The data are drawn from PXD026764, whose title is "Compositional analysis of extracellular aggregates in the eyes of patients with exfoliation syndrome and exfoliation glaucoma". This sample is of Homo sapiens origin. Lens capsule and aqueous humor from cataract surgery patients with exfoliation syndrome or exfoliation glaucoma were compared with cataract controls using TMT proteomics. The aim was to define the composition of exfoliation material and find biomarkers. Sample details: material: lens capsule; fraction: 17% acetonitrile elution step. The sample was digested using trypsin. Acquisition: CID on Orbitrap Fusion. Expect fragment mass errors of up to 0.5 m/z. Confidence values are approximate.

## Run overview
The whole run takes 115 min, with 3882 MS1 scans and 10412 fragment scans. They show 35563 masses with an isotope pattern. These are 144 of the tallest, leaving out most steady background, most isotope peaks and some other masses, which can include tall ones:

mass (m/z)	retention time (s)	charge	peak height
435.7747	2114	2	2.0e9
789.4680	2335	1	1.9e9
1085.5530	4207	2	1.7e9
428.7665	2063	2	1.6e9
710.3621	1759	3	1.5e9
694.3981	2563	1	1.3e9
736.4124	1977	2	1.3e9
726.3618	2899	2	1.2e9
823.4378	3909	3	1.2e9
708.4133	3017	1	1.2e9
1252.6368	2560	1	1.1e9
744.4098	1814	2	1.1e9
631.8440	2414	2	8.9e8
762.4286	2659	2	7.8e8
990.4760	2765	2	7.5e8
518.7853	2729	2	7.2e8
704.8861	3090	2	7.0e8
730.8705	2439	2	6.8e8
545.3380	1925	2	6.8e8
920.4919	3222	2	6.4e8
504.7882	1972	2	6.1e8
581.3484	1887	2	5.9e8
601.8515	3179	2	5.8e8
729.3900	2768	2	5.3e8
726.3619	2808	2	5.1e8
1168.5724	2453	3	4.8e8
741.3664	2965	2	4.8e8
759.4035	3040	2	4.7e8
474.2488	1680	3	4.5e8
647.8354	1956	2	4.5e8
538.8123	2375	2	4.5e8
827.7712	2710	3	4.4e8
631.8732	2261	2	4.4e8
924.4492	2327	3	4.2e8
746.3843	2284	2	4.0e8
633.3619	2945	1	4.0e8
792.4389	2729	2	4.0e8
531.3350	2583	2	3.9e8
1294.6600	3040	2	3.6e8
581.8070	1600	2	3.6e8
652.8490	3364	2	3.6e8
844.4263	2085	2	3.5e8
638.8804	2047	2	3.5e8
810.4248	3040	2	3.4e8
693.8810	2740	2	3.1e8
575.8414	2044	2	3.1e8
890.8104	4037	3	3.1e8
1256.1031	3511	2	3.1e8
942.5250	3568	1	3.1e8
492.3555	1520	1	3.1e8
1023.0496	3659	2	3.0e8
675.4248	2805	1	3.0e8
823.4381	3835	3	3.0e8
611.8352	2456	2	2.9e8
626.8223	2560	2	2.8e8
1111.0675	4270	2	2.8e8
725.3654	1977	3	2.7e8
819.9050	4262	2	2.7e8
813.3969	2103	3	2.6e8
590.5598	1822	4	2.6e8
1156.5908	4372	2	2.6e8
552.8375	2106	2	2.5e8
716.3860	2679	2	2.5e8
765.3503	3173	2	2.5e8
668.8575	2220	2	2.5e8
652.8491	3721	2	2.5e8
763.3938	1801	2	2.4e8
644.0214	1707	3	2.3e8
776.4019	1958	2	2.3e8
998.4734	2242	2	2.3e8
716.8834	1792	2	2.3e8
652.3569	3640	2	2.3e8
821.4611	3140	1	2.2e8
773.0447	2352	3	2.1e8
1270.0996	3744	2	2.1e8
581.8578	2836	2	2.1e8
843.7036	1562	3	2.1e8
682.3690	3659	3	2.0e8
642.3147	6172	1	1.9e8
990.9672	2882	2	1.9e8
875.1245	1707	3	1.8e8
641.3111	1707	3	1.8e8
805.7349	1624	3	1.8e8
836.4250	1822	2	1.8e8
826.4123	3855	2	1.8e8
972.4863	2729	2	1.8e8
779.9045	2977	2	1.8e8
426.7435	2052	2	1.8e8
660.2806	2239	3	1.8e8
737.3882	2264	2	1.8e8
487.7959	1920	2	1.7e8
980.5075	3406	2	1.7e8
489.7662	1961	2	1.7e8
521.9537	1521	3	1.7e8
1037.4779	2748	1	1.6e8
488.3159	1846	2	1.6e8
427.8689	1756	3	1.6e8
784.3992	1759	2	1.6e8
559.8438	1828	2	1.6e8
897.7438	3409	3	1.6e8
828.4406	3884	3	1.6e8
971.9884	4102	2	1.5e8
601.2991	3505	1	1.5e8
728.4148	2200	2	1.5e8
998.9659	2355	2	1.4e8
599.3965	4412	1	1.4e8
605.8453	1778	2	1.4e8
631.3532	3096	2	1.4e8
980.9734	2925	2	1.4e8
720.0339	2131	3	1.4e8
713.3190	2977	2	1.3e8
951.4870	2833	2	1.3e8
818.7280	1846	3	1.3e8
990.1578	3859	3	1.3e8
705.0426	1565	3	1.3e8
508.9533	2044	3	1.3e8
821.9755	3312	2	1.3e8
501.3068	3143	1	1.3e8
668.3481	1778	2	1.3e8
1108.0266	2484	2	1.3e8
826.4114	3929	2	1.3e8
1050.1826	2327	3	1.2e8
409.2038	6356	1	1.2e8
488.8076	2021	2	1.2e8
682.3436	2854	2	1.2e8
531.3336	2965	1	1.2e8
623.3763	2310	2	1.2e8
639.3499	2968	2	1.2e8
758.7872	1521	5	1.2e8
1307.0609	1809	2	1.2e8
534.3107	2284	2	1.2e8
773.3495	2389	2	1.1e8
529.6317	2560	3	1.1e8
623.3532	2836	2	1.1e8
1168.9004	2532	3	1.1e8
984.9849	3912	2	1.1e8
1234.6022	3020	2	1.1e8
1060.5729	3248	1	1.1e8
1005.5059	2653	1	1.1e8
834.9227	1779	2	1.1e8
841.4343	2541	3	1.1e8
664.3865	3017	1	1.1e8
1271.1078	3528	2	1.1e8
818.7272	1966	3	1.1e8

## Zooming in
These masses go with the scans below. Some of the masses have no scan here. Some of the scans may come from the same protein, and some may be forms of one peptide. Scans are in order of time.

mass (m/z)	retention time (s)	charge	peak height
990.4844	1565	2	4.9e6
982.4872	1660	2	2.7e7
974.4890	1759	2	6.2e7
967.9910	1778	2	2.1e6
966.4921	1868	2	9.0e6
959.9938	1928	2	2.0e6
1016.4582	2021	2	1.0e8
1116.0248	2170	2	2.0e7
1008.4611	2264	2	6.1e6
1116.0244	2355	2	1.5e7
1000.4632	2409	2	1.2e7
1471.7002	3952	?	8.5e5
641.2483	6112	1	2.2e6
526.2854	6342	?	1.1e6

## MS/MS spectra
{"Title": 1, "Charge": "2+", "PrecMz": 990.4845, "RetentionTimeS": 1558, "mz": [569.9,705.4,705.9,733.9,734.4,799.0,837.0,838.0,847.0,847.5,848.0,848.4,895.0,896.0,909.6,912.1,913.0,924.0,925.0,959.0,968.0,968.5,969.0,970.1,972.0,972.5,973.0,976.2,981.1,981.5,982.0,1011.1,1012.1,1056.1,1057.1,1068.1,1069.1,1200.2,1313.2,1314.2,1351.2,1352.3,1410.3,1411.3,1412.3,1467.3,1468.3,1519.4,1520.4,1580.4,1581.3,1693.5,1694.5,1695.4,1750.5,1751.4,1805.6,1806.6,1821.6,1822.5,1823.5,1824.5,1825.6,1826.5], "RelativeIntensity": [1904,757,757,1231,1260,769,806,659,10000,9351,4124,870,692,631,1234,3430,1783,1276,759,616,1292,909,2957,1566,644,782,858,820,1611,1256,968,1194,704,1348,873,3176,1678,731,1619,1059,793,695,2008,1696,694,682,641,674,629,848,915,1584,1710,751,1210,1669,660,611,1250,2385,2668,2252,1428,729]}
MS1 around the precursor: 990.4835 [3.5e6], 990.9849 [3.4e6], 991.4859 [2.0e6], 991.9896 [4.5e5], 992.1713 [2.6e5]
Call: [TMT6plex]-GP[Oxidation]P[Oxidation]GPP[Oxidation]GSSGP[Oxidation]P[Oxidation]GPAGATGR
Confidence: 0.55
Not ruled out: [TMT6plex]-GP[Oxidation]P[Oxidation]GPP[Oxidation]GSSGPP[Oxidation]GP[Oxidation]AGATGR (confidence 0.10)
These differ only in where the modification sits.
From: Collagen alpha-4(IV) chain (COL4A4, P53420), if the peptide is right
Fragment matches under the best match:
799.0  y9+
912.1  y10+
969.0  y11+
1056.1  y12+
1200.2  y14+
1313.2  y15+
1410.3  y16+
705.4  y16++
1467.3  y17+
1580.4  y18+
1693.5  y19+
847.0  y19++
569.9  b4+
837.0  b7+
924.0  b8+
1011.1  b9+
1068.1  b10+
1351.2  b13+
1519.4  b15+
1805.6  b19+
895.0  y10-NH3+
981.1  precursor-H2O++
913.0  y10+ iso1
925.0  b8+ iso1
970.1  y11+ iso1
1012.1  b9+ iso1
1057.1  y12+ iso1
1069.1  b10+ iso1
1314.2  y15+ iso1
1352.3  b13+ iso1
1411.3  y16+ iso1
1468.3  y17+ iso1
1520.4  b15+ iso1
1581.3  y18+ iso1
1694.5  y19+ iso1
1806.6  b19+ iso1

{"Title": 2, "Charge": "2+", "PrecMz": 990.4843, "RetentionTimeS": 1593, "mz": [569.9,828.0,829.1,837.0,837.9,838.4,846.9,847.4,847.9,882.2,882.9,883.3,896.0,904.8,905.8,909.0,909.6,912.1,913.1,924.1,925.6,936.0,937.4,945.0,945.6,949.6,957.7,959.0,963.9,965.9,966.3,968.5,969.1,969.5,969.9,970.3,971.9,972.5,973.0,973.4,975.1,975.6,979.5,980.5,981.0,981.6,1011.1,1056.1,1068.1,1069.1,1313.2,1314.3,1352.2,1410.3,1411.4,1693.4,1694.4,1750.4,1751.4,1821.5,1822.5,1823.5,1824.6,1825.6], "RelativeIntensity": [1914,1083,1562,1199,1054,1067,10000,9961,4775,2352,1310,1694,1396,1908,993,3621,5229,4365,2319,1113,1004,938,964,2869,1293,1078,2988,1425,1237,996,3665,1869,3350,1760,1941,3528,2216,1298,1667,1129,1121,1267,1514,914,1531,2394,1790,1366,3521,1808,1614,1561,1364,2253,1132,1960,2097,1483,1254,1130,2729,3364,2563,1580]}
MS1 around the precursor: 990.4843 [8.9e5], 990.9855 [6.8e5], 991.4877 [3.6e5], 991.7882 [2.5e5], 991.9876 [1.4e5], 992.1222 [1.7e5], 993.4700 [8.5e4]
Call: [TMT6plex]-GP[Oxidation]P[Oxidation]GPP[Oxidation]GSSGP[Oxidation]P[Oxidation]GPAGATGR
Confidence: 0.15
Not ruled out: [TMT6plex]-GP[Oxidation]P[Oxidation]GPP[Oxidation]GSSGPP[Oxidation]GP[Oxidation]AGATGR (confidence 0.15)
These differ only in where the modification sits.
From: Collagen alpha-4(IV) chain (COL4A4, P53420), if the peptide is right
Fragment matches under the best match:
912.1  y10+
969.1  y11+
1056.1  y12+
1313.2  y15+
1410.3  y16+
1693.4  y19+
846.9  y19++
569.9  b4+
837.0  b7+
924.1  b8+
1011.1  b9+
1068.1  b10+
896.0  a8+
981.0  precursor-H2O++
913.1  y10+ iso1
1069.1  b10+ iso1
1314.3  y15+ iso1
1411.4  y16+ iso1
1694.4  y19+ iso1

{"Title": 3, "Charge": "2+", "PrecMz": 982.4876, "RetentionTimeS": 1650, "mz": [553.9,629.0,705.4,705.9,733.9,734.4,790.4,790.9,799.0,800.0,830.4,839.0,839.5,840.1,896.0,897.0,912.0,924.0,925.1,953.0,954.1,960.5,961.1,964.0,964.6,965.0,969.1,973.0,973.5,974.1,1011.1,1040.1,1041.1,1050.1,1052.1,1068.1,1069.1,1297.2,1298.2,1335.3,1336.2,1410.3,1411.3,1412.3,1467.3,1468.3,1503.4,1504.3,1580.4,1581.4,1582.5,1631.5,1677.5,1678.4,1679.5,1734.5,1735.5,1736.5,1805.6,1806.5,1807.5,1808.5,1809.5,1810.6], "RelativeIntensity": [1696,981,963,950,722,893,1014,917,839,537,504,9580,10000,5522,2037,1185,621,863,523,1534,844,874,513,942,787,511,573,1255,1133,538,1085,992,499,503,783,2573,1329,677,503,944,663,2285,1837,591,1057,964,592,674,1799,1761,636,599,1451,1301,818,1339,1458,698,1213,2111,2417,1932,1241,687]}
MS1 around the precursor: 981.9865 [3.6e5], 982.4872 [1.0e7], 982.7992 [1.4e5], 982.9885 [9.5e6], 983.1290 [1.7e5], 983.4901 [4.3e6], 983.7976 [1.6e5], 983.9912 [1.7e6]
Call: [TMT6plex]-GPP[Oxidation]GP[Oxidation]P[Oxidation]GSSGPP[Oxidation]GPAGATGR
Confidence: 0.70
From: Collagen alpha-4(IV) chain (COL4A4, P53420), if the peptide is right
Fragment matches:
629.0  y7+
799.0  y9+
953.0  y11+
1040.1  y12+
1297.2  y15+
1410.3  y16+
705.4  y16++
1467.3  y17+
733.9  y17++
1580.4  y18+
790.4  y18++
1677.5  y19+
839.5  y19++
553.9  b4+
924.0  b8+
1011.1  b9+
1068.1  b10+
1335.3  b13+
1503.4  b15+
1631.5  b17+
1050.1  b10-H2O+
896.0  y10+ or a8+
973.0  precursor-H2O++
800.0  y9+ iso1
925.1  b8+ iso1
954.1  y11+ iso1
1041.1  y12+ iso1
1069.1  b10+ iso1
1298.2  y15+ iso1
1336.2  b13+ iso1
1411.3  y16+ iso1
1468.3  y17+ iso1
1504.3  b15+ iso1
1581.4  y18+ iso1
1678.4  y19+ iso1

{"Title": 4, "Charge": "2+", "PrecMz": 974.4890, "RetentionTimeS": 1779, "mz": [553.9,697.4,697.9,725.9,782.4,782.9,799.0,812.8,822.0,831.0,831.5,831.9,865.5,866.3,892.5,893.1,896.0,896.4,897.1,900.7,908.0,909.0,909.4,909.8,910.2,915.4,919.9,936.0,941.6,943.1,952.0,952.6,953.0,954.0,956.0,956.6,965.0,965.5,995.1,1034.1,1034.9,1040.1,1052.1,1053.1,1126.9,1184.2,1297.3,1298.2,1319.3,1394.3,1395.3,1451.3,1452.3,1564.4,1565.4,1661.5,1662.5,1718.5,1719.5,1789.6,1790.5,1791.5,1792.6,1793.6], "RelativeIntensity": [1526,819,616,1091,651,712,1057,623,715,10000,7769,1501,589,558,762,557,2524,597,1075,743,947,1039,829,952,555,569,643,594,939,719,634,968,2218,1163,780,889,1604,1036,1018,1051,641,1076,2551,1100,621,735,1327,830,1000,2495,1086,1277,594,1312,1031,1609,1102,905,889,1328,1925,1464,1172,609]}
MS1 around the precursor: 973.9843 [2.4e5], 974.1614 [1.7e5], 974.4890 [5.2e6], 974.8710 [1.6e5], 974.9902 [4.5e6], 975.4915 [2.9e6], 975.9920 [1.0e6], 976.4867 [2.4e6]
Call: [TMT6plex]-GPP[Oxidation]GPP[Oxidation]GSSGPP[Oxidation]GPAGATGR
Confidence: 0.70
From: Collagen alpha-4(IV) chain (COL4A4, P53420), if the peptide is right
Fragment matches:
799.0  y9+
896.0  y10+
953.0  y11+
1040.1  y12+
1184.2  y14+
1297.3  y15+
1394.3  y16+
697.4  y16++
1451.3  y17+
725.9  y17++
1564.4  y18+
782.4  y18++
1661.5  y19+
831.0  y19++
553.9  b4+
908.0  b8+
995.1  b9+
1052.1  b10+
1319.3  b13+
936.0  y11-NH3+
1034.1  b10-H2O+
965.0  precursor-H2O++
954.0  y11+ iso1
1053.1  b10+ iso1
1298.2  y15+ iso1
1395.3  y16+ iso1
1452.3  y17+ iso1
1565.4  y18+ iso1
1662.5  y19+ iso1

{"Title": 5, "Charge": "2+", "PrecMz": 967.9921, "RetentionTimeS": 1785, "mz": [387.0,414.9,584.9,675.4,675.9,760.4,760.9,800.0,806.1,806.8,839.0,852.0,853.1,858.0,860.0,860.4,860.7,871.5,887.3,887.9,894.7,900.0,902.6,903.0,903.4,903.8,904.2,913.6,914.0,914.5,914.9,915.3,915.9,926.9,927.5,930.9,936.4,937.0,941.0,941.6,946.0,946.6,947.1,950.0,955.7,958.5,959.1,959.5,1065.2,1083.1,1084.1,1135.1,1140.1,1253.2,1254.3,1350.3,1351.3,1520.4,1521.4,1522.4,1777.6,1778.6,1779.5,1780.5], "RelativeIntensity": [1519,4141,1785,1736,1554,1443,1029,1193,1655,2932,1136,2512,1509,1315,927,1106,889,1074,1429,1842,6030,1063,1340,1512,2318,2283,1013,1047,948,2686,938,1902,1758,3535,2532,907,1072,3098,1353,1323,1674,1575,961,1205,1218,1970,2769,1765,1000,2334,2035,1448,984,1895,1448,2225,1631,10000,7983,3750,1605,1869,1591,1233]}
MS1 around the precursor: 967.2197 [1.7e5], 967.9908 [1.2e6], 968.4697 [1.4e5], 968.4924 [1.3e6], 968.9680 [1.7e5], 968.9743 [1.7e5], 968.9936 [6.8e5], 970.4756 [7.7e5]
Call: [TMT6plex]-GQP[Oxidation]GPP[Oxidation]GP[Oxidation]P[Oxidation]GPP[Oxidation]GSTGLR
Confidence: 0.30
From: Collagen alpha-4(IV) chain (COL4A4, P53420), if the peptide is right
Fragment matches:
800.0  y8+
1083.1  y11+
1140.1  y12+
1253.2  y13+
1350.3  y14+
1520.4  y16+
414.9  b2+
584.9  b4+
852.0  b7+
1135.1  b10+
1065.2  y11-H2O+
387.0  a2+
958.5  precursor-H2O++
853.1  b7+ iso1
1084.1  y11+ iso1
1254.3  y13+ iso1
1351.3  y14+ iso1
1521.4  y16+ iso1

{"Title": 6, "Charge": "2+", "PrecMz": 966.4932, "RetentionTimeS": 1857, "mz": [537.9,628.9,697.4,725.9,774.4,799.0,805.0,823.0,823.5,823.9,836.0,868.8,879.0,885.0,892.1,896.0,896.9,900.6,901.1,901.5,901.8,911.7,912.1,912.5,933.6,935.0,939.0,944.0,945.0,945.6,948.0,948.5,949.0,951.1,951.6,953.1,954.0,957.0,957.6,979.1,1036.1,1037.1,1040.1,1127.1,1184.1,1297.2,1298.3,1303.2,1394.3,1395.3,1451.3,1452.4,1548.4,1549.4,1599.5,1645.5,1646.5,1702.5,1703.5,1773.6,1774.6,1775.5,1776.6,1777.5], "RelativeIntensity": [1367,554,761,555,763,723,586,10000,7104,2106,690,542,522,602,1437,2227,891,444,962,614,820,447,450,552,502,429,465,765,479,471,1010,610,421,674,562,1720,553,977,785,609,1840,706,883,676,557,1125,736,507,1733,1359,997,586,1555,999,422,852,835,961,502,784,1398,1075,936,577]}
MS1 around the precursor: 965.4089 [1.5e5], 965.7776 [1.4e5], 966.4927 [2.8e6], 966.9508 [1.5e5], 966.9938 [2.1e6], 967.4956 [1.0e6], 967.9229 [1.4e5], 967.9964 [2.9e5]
Call: [TMT6plex]-GPPGPP[Oxidation]GSSGPP[Oxidation]GPAGATGR
Confidence: 0.65
From: Collagen alpha-4(IV) chain (COL4A4, P53420), if the peptide is right
Fragment matches:
628.9  y7+
799.0  y9+
896.0  y10+
953.1  y11+
1040.1  y12+
1127.1  y13+
1184.1  y14+
1297.2  y15+
1394.3  y16+
1451.3  y17+
1548.4  y18+
774.4  y18++
1645.5  y19+
823.0  y19++
537.9  b4+
805.0  b7+
892.1  b8+
979.1  b9+
1036.1  b10+
1303.2  b13+
1599.5  b17+
879.0  y10-NH3+
935.0  y11-H2O+
951.1  a9+
957.0  precursor-H2O++
896.9  y10+ iso1
954.0  y11+ iso1
1037.1  b10+ iso1
1298.3  y15+ iso1
1395.3  y16+ iso1
1452.4  y17+ iso1
1549.4  y18+ iso1
1646.5  y19+ iso1

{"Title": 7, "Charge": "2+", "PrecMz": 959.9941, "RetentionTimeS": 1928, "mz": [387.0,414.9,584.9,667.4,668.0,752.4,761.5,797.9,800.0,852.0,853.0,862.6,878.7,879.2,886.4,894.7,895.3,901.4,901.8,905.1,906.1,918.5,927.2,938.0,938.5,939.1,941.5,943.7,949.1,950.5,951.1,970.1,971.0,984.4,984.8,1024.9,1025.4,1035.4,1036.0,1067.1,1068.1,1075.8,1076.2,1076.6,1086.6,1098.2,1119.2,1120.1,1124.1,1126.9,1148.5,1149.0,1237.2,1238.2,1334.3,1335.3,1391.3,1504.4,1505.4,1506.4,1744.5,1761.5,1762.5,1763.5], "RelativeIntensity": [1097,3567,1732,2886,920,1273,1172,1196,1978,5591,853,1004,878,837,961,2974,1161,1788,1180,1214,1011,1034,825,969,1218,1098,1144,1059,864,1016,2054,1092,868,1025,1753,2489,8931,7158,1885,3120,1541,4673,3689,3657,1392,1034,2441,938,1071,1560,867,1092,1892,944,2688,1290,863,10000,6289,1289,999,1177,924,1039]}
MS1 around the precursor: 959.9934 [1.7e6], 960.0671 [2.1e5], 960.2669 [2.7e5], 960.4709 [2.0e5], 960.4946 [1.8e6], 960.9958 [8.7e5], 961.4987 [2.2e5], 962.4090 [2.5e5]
Call: [TMT6plex]-GQP[Oxidation]GPP[Oxidation]GPP[Oxidation]GPP[Oxidation]GSTGLR
Confidence: 0.65
From: Collagen alpha-4(IV) chain (COL4A4, P53420), if the peptide is right
Fragment matches:
800.0  y8+
970.1  y10+
1067.1  y11+
1124.1  y12+
1237.2  y13+
1334.3  y14+
667.4  y14++
1391.3  y15+
1504.4  y16+
752.4  y16++
414.9  b2+
584.9  b4+
852.0  b7+
949.1  b8+
1119.2  b10+
1744.5  b17+
387.0  a2+
950.5  precursor-H2O++
853.0  b7+ iso1
1068.1  y11+ iso1
1120.1  b10+ iso1
1238.2  y13+ iso1
1335.3  y14+ iso1
1505.4  y16+ iso1

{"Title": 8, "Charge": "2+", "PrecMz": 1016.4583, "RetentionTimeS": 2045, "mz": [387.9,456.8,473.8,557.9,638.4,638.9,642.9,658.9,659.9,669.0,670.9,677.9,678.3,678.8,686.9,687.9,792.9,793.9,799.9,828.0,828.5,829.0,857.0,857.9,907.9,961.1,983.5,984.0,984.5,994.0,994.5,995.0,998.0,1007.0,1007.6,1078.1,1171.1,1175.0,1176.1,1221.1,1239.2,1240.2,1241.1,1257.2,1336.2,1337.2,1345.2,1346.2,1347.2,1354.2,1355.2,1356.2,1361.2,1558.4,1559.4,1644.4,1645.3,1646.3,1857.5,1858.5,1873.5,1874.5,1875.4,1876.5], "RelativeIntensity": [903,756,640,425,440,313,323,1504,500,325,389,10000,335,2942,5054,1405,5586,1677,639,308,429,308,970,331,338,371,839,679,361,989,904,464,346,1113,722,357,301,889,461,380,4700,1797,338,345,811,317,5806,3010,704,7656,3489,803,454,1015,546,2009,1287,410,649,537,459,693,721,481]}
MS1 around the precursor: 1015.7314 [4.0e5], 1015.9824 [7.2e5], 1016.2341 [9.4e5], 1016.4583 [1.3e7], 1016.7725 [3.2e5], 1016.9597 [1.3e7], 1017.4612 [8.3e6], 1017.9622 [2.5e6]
Call: [TMT6plex]-GTP[Oxidation]GEP[Oxidation]GPP[Oxidation]GDDGFP[Oxidation]GER
Confidence: 0.70
From: Collagen alpha-4(IV) chain (COL4A4, P53420), if the peptide is right
Fragment matches:
473.8  y4+
677.9  y6+
792.9  y7+
907.9  y8+
1078.1  y10+
1175.0  y11+
1345.2  y13+
1644.4  y16+
387.9  b2+
557.9  b4+
686.9  b5+
799.9  b6+
857.0  b7+
1239.2  b11+
1354.2  b12+
1558.4  b14+
1857.5  b17+
456.8  y4-NH3+
669.0  b5-H2O+
1221.1  b11-H2O+
1336.2  b12-H2O+
658.9  a5+
1007.0  precursor-H2O++
687.9  b5+ iso1
793.9  y7+ iso1
857.9  b7+ iso1
1176.1  y11+ iso1
1240.2  b11+ iso1
1337.2  b12-H2O+ iso1
1346.2  y13+ iso1
1355.2  b12+ iso1
1559.4  b14+ iso1
1645.3  y16+ iso1
1858.5  b17+ iso1

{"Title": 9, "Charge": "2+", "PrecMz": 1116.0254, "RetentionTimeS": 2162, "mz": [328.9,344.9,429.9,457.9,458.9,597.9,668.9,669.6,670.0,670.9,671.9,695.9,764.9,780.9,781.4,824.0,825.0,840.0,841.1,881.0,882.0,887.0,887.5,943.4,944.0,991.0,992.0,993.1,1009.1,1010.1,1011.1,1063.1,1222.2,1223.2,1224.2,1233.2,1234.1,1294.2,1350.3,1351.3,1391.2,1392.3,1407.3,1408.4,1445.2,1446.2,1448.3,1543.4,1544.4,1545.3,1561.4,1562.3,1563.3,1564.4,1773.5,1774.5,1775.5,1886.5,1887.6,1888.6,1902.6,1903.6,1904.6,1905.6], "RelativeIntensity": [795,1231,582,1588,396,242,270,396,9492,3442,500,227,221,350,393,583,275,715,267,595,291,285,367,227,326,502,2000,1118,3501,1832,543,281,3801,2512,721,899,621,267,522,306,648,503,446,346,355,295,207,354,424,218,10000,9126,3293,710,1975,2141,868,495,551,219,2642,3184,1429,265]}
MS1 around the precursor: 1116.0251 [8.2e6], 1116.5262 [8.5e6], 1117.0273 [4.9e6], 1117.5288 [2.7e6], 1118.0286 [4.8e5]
Call: [TMT6plex]-DIPDP[Oxidation]GPP[Oxidation]GDQGP[Oxidation]P[Oxidation]GPDGPR
Confidence: 0.45
Not ruled out: [TMT6plex]-DIPDP[Oxidation]GPP[Oxidation]GDQGPP[Oxidation]GP[Oxidation]DGPR (confidence 0.25)
These differ only in where the modification sits.
From: Collagen alpha-4(IV) chain (COL4A4, P53420), if the peptide is right
Fragment matches under the best match:
328.9  y3+
597.9  y6+
824.0  y8+
881.0  y9+
1009.1  y10+
1294.2  y13+
1391.2  y14+
1448.3  y15+
1561.4  y16+
1773.5  y18+
887.0  y18++
1886.5  y19+
344.9  b1+
457.9  b2+
670.0  b4+
840.0  b6+
1222.2  b10+
1350.3  b11+
1407.3  b12+
1902.6  b17+
991.0  y10-H2O+
992.0  y10-NH3+
1543.4  y16-H2O+
1544.4  y16-NH3+
429.9  a2+
458.9  b2+ iso1
670.9  b4+ iso1
825.0  y8+ iso1
841.1  b6+ iso1
882.0  y9+ iso1
993.1  y10-NH3+ iso1
1010.1  y10+ iso1
1223.2  b10+ iso1
1351.3  b11+ iso1
1392.3  y14+ iso1
1408.4  b12+ iso1
1545.3  y16-NH3+ iso1
1562.3  y16+ iso1
1774.5  y18+ iso1
1887.6  y19+ iso1
1903.6  b17+ iso1

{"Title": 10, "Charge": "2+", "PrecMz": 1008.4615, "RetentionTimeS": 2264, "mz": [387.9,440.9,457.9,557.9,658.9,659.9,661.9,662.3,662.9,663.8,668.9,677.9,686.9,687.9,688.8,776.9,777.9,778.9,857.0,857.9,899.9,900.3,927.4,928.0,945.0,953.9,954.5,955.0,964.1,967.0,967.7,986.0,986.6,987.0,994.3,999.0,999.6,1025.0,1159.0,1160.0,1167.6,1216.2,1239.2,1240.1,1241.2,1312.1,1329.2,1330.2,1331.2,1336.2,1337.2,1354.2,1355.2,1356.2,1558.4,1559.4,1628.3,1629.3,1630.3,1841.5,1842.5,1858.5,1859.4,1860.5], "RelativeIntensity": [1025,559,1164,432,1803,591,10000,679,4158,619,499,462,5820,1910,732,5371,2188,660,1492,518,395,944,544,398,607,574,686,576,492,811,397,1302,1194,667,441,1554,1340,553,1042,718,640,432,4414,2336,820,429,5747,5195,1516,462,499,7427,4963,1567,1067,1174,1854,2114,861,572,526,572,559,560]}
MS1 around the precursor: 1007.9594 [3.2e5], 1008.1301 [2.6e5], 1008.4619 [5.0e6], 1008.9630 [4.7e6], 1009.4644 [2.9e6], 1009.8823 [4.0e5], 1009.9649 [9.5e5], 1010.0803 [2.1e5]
Call: [TMT6plex]-GTP[Oxidation]GEP[Oxidation]GPP[Oxidation]GDDGFPGER
Confidence: 0.70
From: Collagen alpha-4(IV) chain (COL4A4, P53420), if the peptide is right
Fragment matches:
457.9  y4+
661.9  y6+
776.9  y7+
1159.0  y11+
1216.2  y12+
1329.2  y13+
1628.3  y16+
387.9  b2+
557.9  b4+
686.9  b5+
857.0  b7+
1239.2  b11+
1354.2  b12+
1558.4  b14+
1841.5  b17+
440.9  y4-NH3+
1312.1  y13-NH3+
668.9  b5-H2O+
1336.2  b12-H2O+
1337.2  b12-NH3+
658.9  a5+
999.0  precursor-H2O++
687.9  b5+ iso1
777.9  y7+ iso1
857.9  b7+ iso1
1160.0  y11+ iso1
1240.1  b11+ iso1
1330.2  y13+ iso1
1355.2  b12+ iso1
1559.4  b14+ iso1
1629.3  y16+ iso1
1842.5  b17+ iso1

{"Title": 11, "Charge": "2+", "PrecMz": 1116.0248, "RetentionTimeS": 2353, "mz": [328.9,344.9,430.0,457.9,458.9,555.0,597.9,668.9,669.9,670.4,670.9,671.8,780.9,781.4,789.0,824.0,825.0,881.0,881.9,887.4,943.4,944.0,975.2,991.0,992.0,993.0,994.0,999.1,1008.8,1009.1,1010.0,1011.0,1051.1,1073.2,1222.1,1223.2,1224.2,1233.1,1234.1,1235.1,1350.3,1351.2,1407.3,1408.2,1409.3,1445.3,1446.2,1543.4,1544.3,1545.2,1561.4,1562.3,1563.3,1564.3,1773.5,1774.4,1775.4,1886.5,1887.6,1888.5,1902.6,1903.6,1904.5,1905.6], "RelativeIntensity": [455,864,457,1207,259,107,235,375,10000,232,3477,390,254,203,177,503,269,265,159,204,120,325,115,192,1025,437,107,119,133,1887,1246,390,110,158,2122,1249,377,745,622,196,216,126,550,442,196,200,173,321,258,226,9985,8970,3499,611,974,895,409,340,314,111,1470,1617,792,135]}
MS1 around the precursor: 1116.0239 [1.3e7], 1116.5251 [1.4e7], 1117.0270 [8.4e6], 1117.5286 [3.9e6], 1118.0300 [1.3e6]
Call: [TMT6plex]-DIPDP[Oxidation]GPP[Oxidation]GDQGP[Oxidation]P[Oxidation]GPDGPR
Confidence: 0.40
Not ruled out: [TMT6plex]-DIPDP[Oxidation]GPP[Oxidation]GDQGPP[Oxidation]GP[Oxidation]DGPR (confidence 0.20)
These differ only in where the modification sits.
From: Collagen alpha-4(IV) chain (COL4A4, P53420), if the peptide is right
Fragment matches under the best match:
328.9  y3+
597.9  y6+
824.0  y8+
881.0  y9+
1009.1  y10+
1561.4  y16+
780.9  y16++
1773.5  y18+
1886.5  y19+
344.9  b1+
457.9  b2+
555.0  b3+
669.9  b4+
1222.1  b10+
1350.3  b11+
1407.3  b12+
1902.6  b17+
992.0  y10-NH3+
1543.4  y16-H2O+
430.0  a2+
458.9  b2+ iso1
825.0  y8+ iso1
881.9  y9+ iso1
993.0  y10-NH3+ iso1
1010.0  y10+ iso1
1223.2  b10+ iso1
1351.2  b11+ iso1
1408.2  b12+ iso1
1562.3  y16+ iso1
1774.4  y18+ iso1
1887.6  y19+ iso1
1903.6  b17+ iso1

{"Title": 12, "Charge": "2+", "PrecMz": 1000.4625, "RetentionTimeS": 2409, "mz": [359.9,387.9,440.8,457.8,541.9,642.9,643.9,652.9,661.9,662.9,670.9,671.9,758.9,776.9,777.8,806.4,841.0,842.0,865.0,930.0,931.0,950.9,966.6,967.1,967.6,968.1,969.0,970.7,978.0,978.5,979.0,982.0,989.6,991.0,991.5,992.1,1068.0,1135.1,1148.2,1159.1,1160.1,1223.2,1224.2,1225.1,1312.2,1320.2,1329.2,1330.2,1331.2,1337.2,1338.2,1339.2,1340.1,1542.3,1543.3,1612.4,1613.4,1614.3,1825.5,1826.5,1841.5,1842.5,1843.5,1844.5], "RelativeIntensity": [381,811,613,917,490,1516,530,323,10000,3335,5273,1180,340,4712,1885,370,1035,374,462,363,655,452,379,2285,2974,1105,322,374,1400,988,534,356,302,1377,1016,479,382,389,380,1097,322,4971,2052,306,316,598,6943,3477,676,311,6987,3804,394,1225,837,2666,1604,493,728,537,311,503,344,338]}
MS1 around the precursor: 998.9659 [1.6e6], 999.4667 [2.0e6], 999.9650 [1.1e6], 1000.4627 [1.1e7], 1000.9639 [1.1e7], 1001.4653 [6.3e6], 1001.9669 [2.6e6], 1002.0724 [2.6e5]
Call: [TMT6plex]-GTPGEP[Oxidation]GPP[Oxidation]GDDGFPGER
Confidence: 0.35
From: Collagen alpha-4(IV) chain (COL4A4, P53420), if the peptide is right
Fragment matches:
457.8  y4+
661.9  y6+
776.9  y7+
1159.1  y11+
1329.2  y13+
1612.4  y16+
387.9  b2+
541.9  b4+
670.9  b5+
841.0  b7+
1223.2  b11+
1338.2  b12+
1542.3  b14+
1825.5  b17+
440.8  y4-NH3+
758.9  y7-H2O+
931.0  y9-H2O+
1312.2  y13-NH3+
652.9  b5-H2O+
1320.2  b12-H2O+
359.9  a2+
642.9  a5+
991.0  precursor-H2O++
662.9  y6+ iso1
671.9  b5+ iso1
777.8  y7+ iso1
842.0  b7+ iso1
1160.1  y11+ iso1
1224.2  b11+ iso1
1330.2  y13+ iso1
1339.2  b12+ iso1
1543.3  b14+ iso1
1613.4  y16+ iso1
1826.5  b17+ iso1

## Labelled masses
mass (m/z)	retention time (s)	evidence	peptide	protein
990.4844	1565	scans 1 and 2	[TMT6plex]-GP[Oxidation]P[Oxidation]GPP[Oxidation]GSSGP[Oxidation]P[Oxidation]GPAGATGR (uncertain)	COL4A4, if the peptide is right
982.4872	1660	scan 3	[TMT6plex]-GPP[Oxidation]GP[Oxidation]P[Oxidation]GSSGPP[Oxidation]GPAGATGR (uncertain)	COL4A4, if the peptide is right
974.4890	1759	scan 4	[TMT6plex]-GPP[Oxidation]GPP[Oxidation]GSSGPP[Oxidation]GPAGATGR (uncertain)	COL4A4, if the peptide is right
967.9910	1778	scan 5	[TMT6plex]-GQP[Oxidation]GPP[Oxidation]GP[Oxidation]P[Oxidation]GPP[Oxidation]GSTGLR (only a guess)	COL4A4, if the peptide is right
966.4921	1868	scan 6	[TMT6plex]-GPPGPP[Oxidation]GSSGPP[Oxidation]GPAGATGR (uncertain)	COL4A4, if the peptide is right
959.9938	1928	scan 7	[TMT6plex]-GQP[Oxidation]GPP[Oxidation]GPP[Oxidation]GPP[Oxidation]GSTGLR (uncertain)	COL4A4, if the peptide is right
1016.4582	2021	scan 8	[TMT6plex]-GTP[Oxidation]GEP[Oxidation]GPP[Oxidation]GDDGFP[Oxidation]GER (uncertain)	COL4A4, if the peptide is right
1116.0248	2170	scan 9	[TMT6plex]-DIPDP[Oxidation]GPP[Oxidation]GDQGP[Oxidation]P[Oxidation]GPDGPR (only a guess)	COL4A4, if the peptide is right
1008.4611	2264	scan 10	[TMT6plex]-GTP[Oxidation]GEP[Oxidation]GPP[Oxidation]GDDGFPGER (uncertain)	COL4A4, if the peptide is right
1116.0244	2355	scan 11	[TMT6plex]-DIPDP[Oxidation]GPP[Oxidation]GDQGP[Oxidation]P[Oxidation]GPDGPR (only a guess)	COL4A4, if the peptide is right
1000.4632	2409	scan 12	[TMT6plex]-GTPGEP[Oxidation]GPP[Oxidation]GDDGFPGER (only a guess)	COL4A4, if the peptide is right
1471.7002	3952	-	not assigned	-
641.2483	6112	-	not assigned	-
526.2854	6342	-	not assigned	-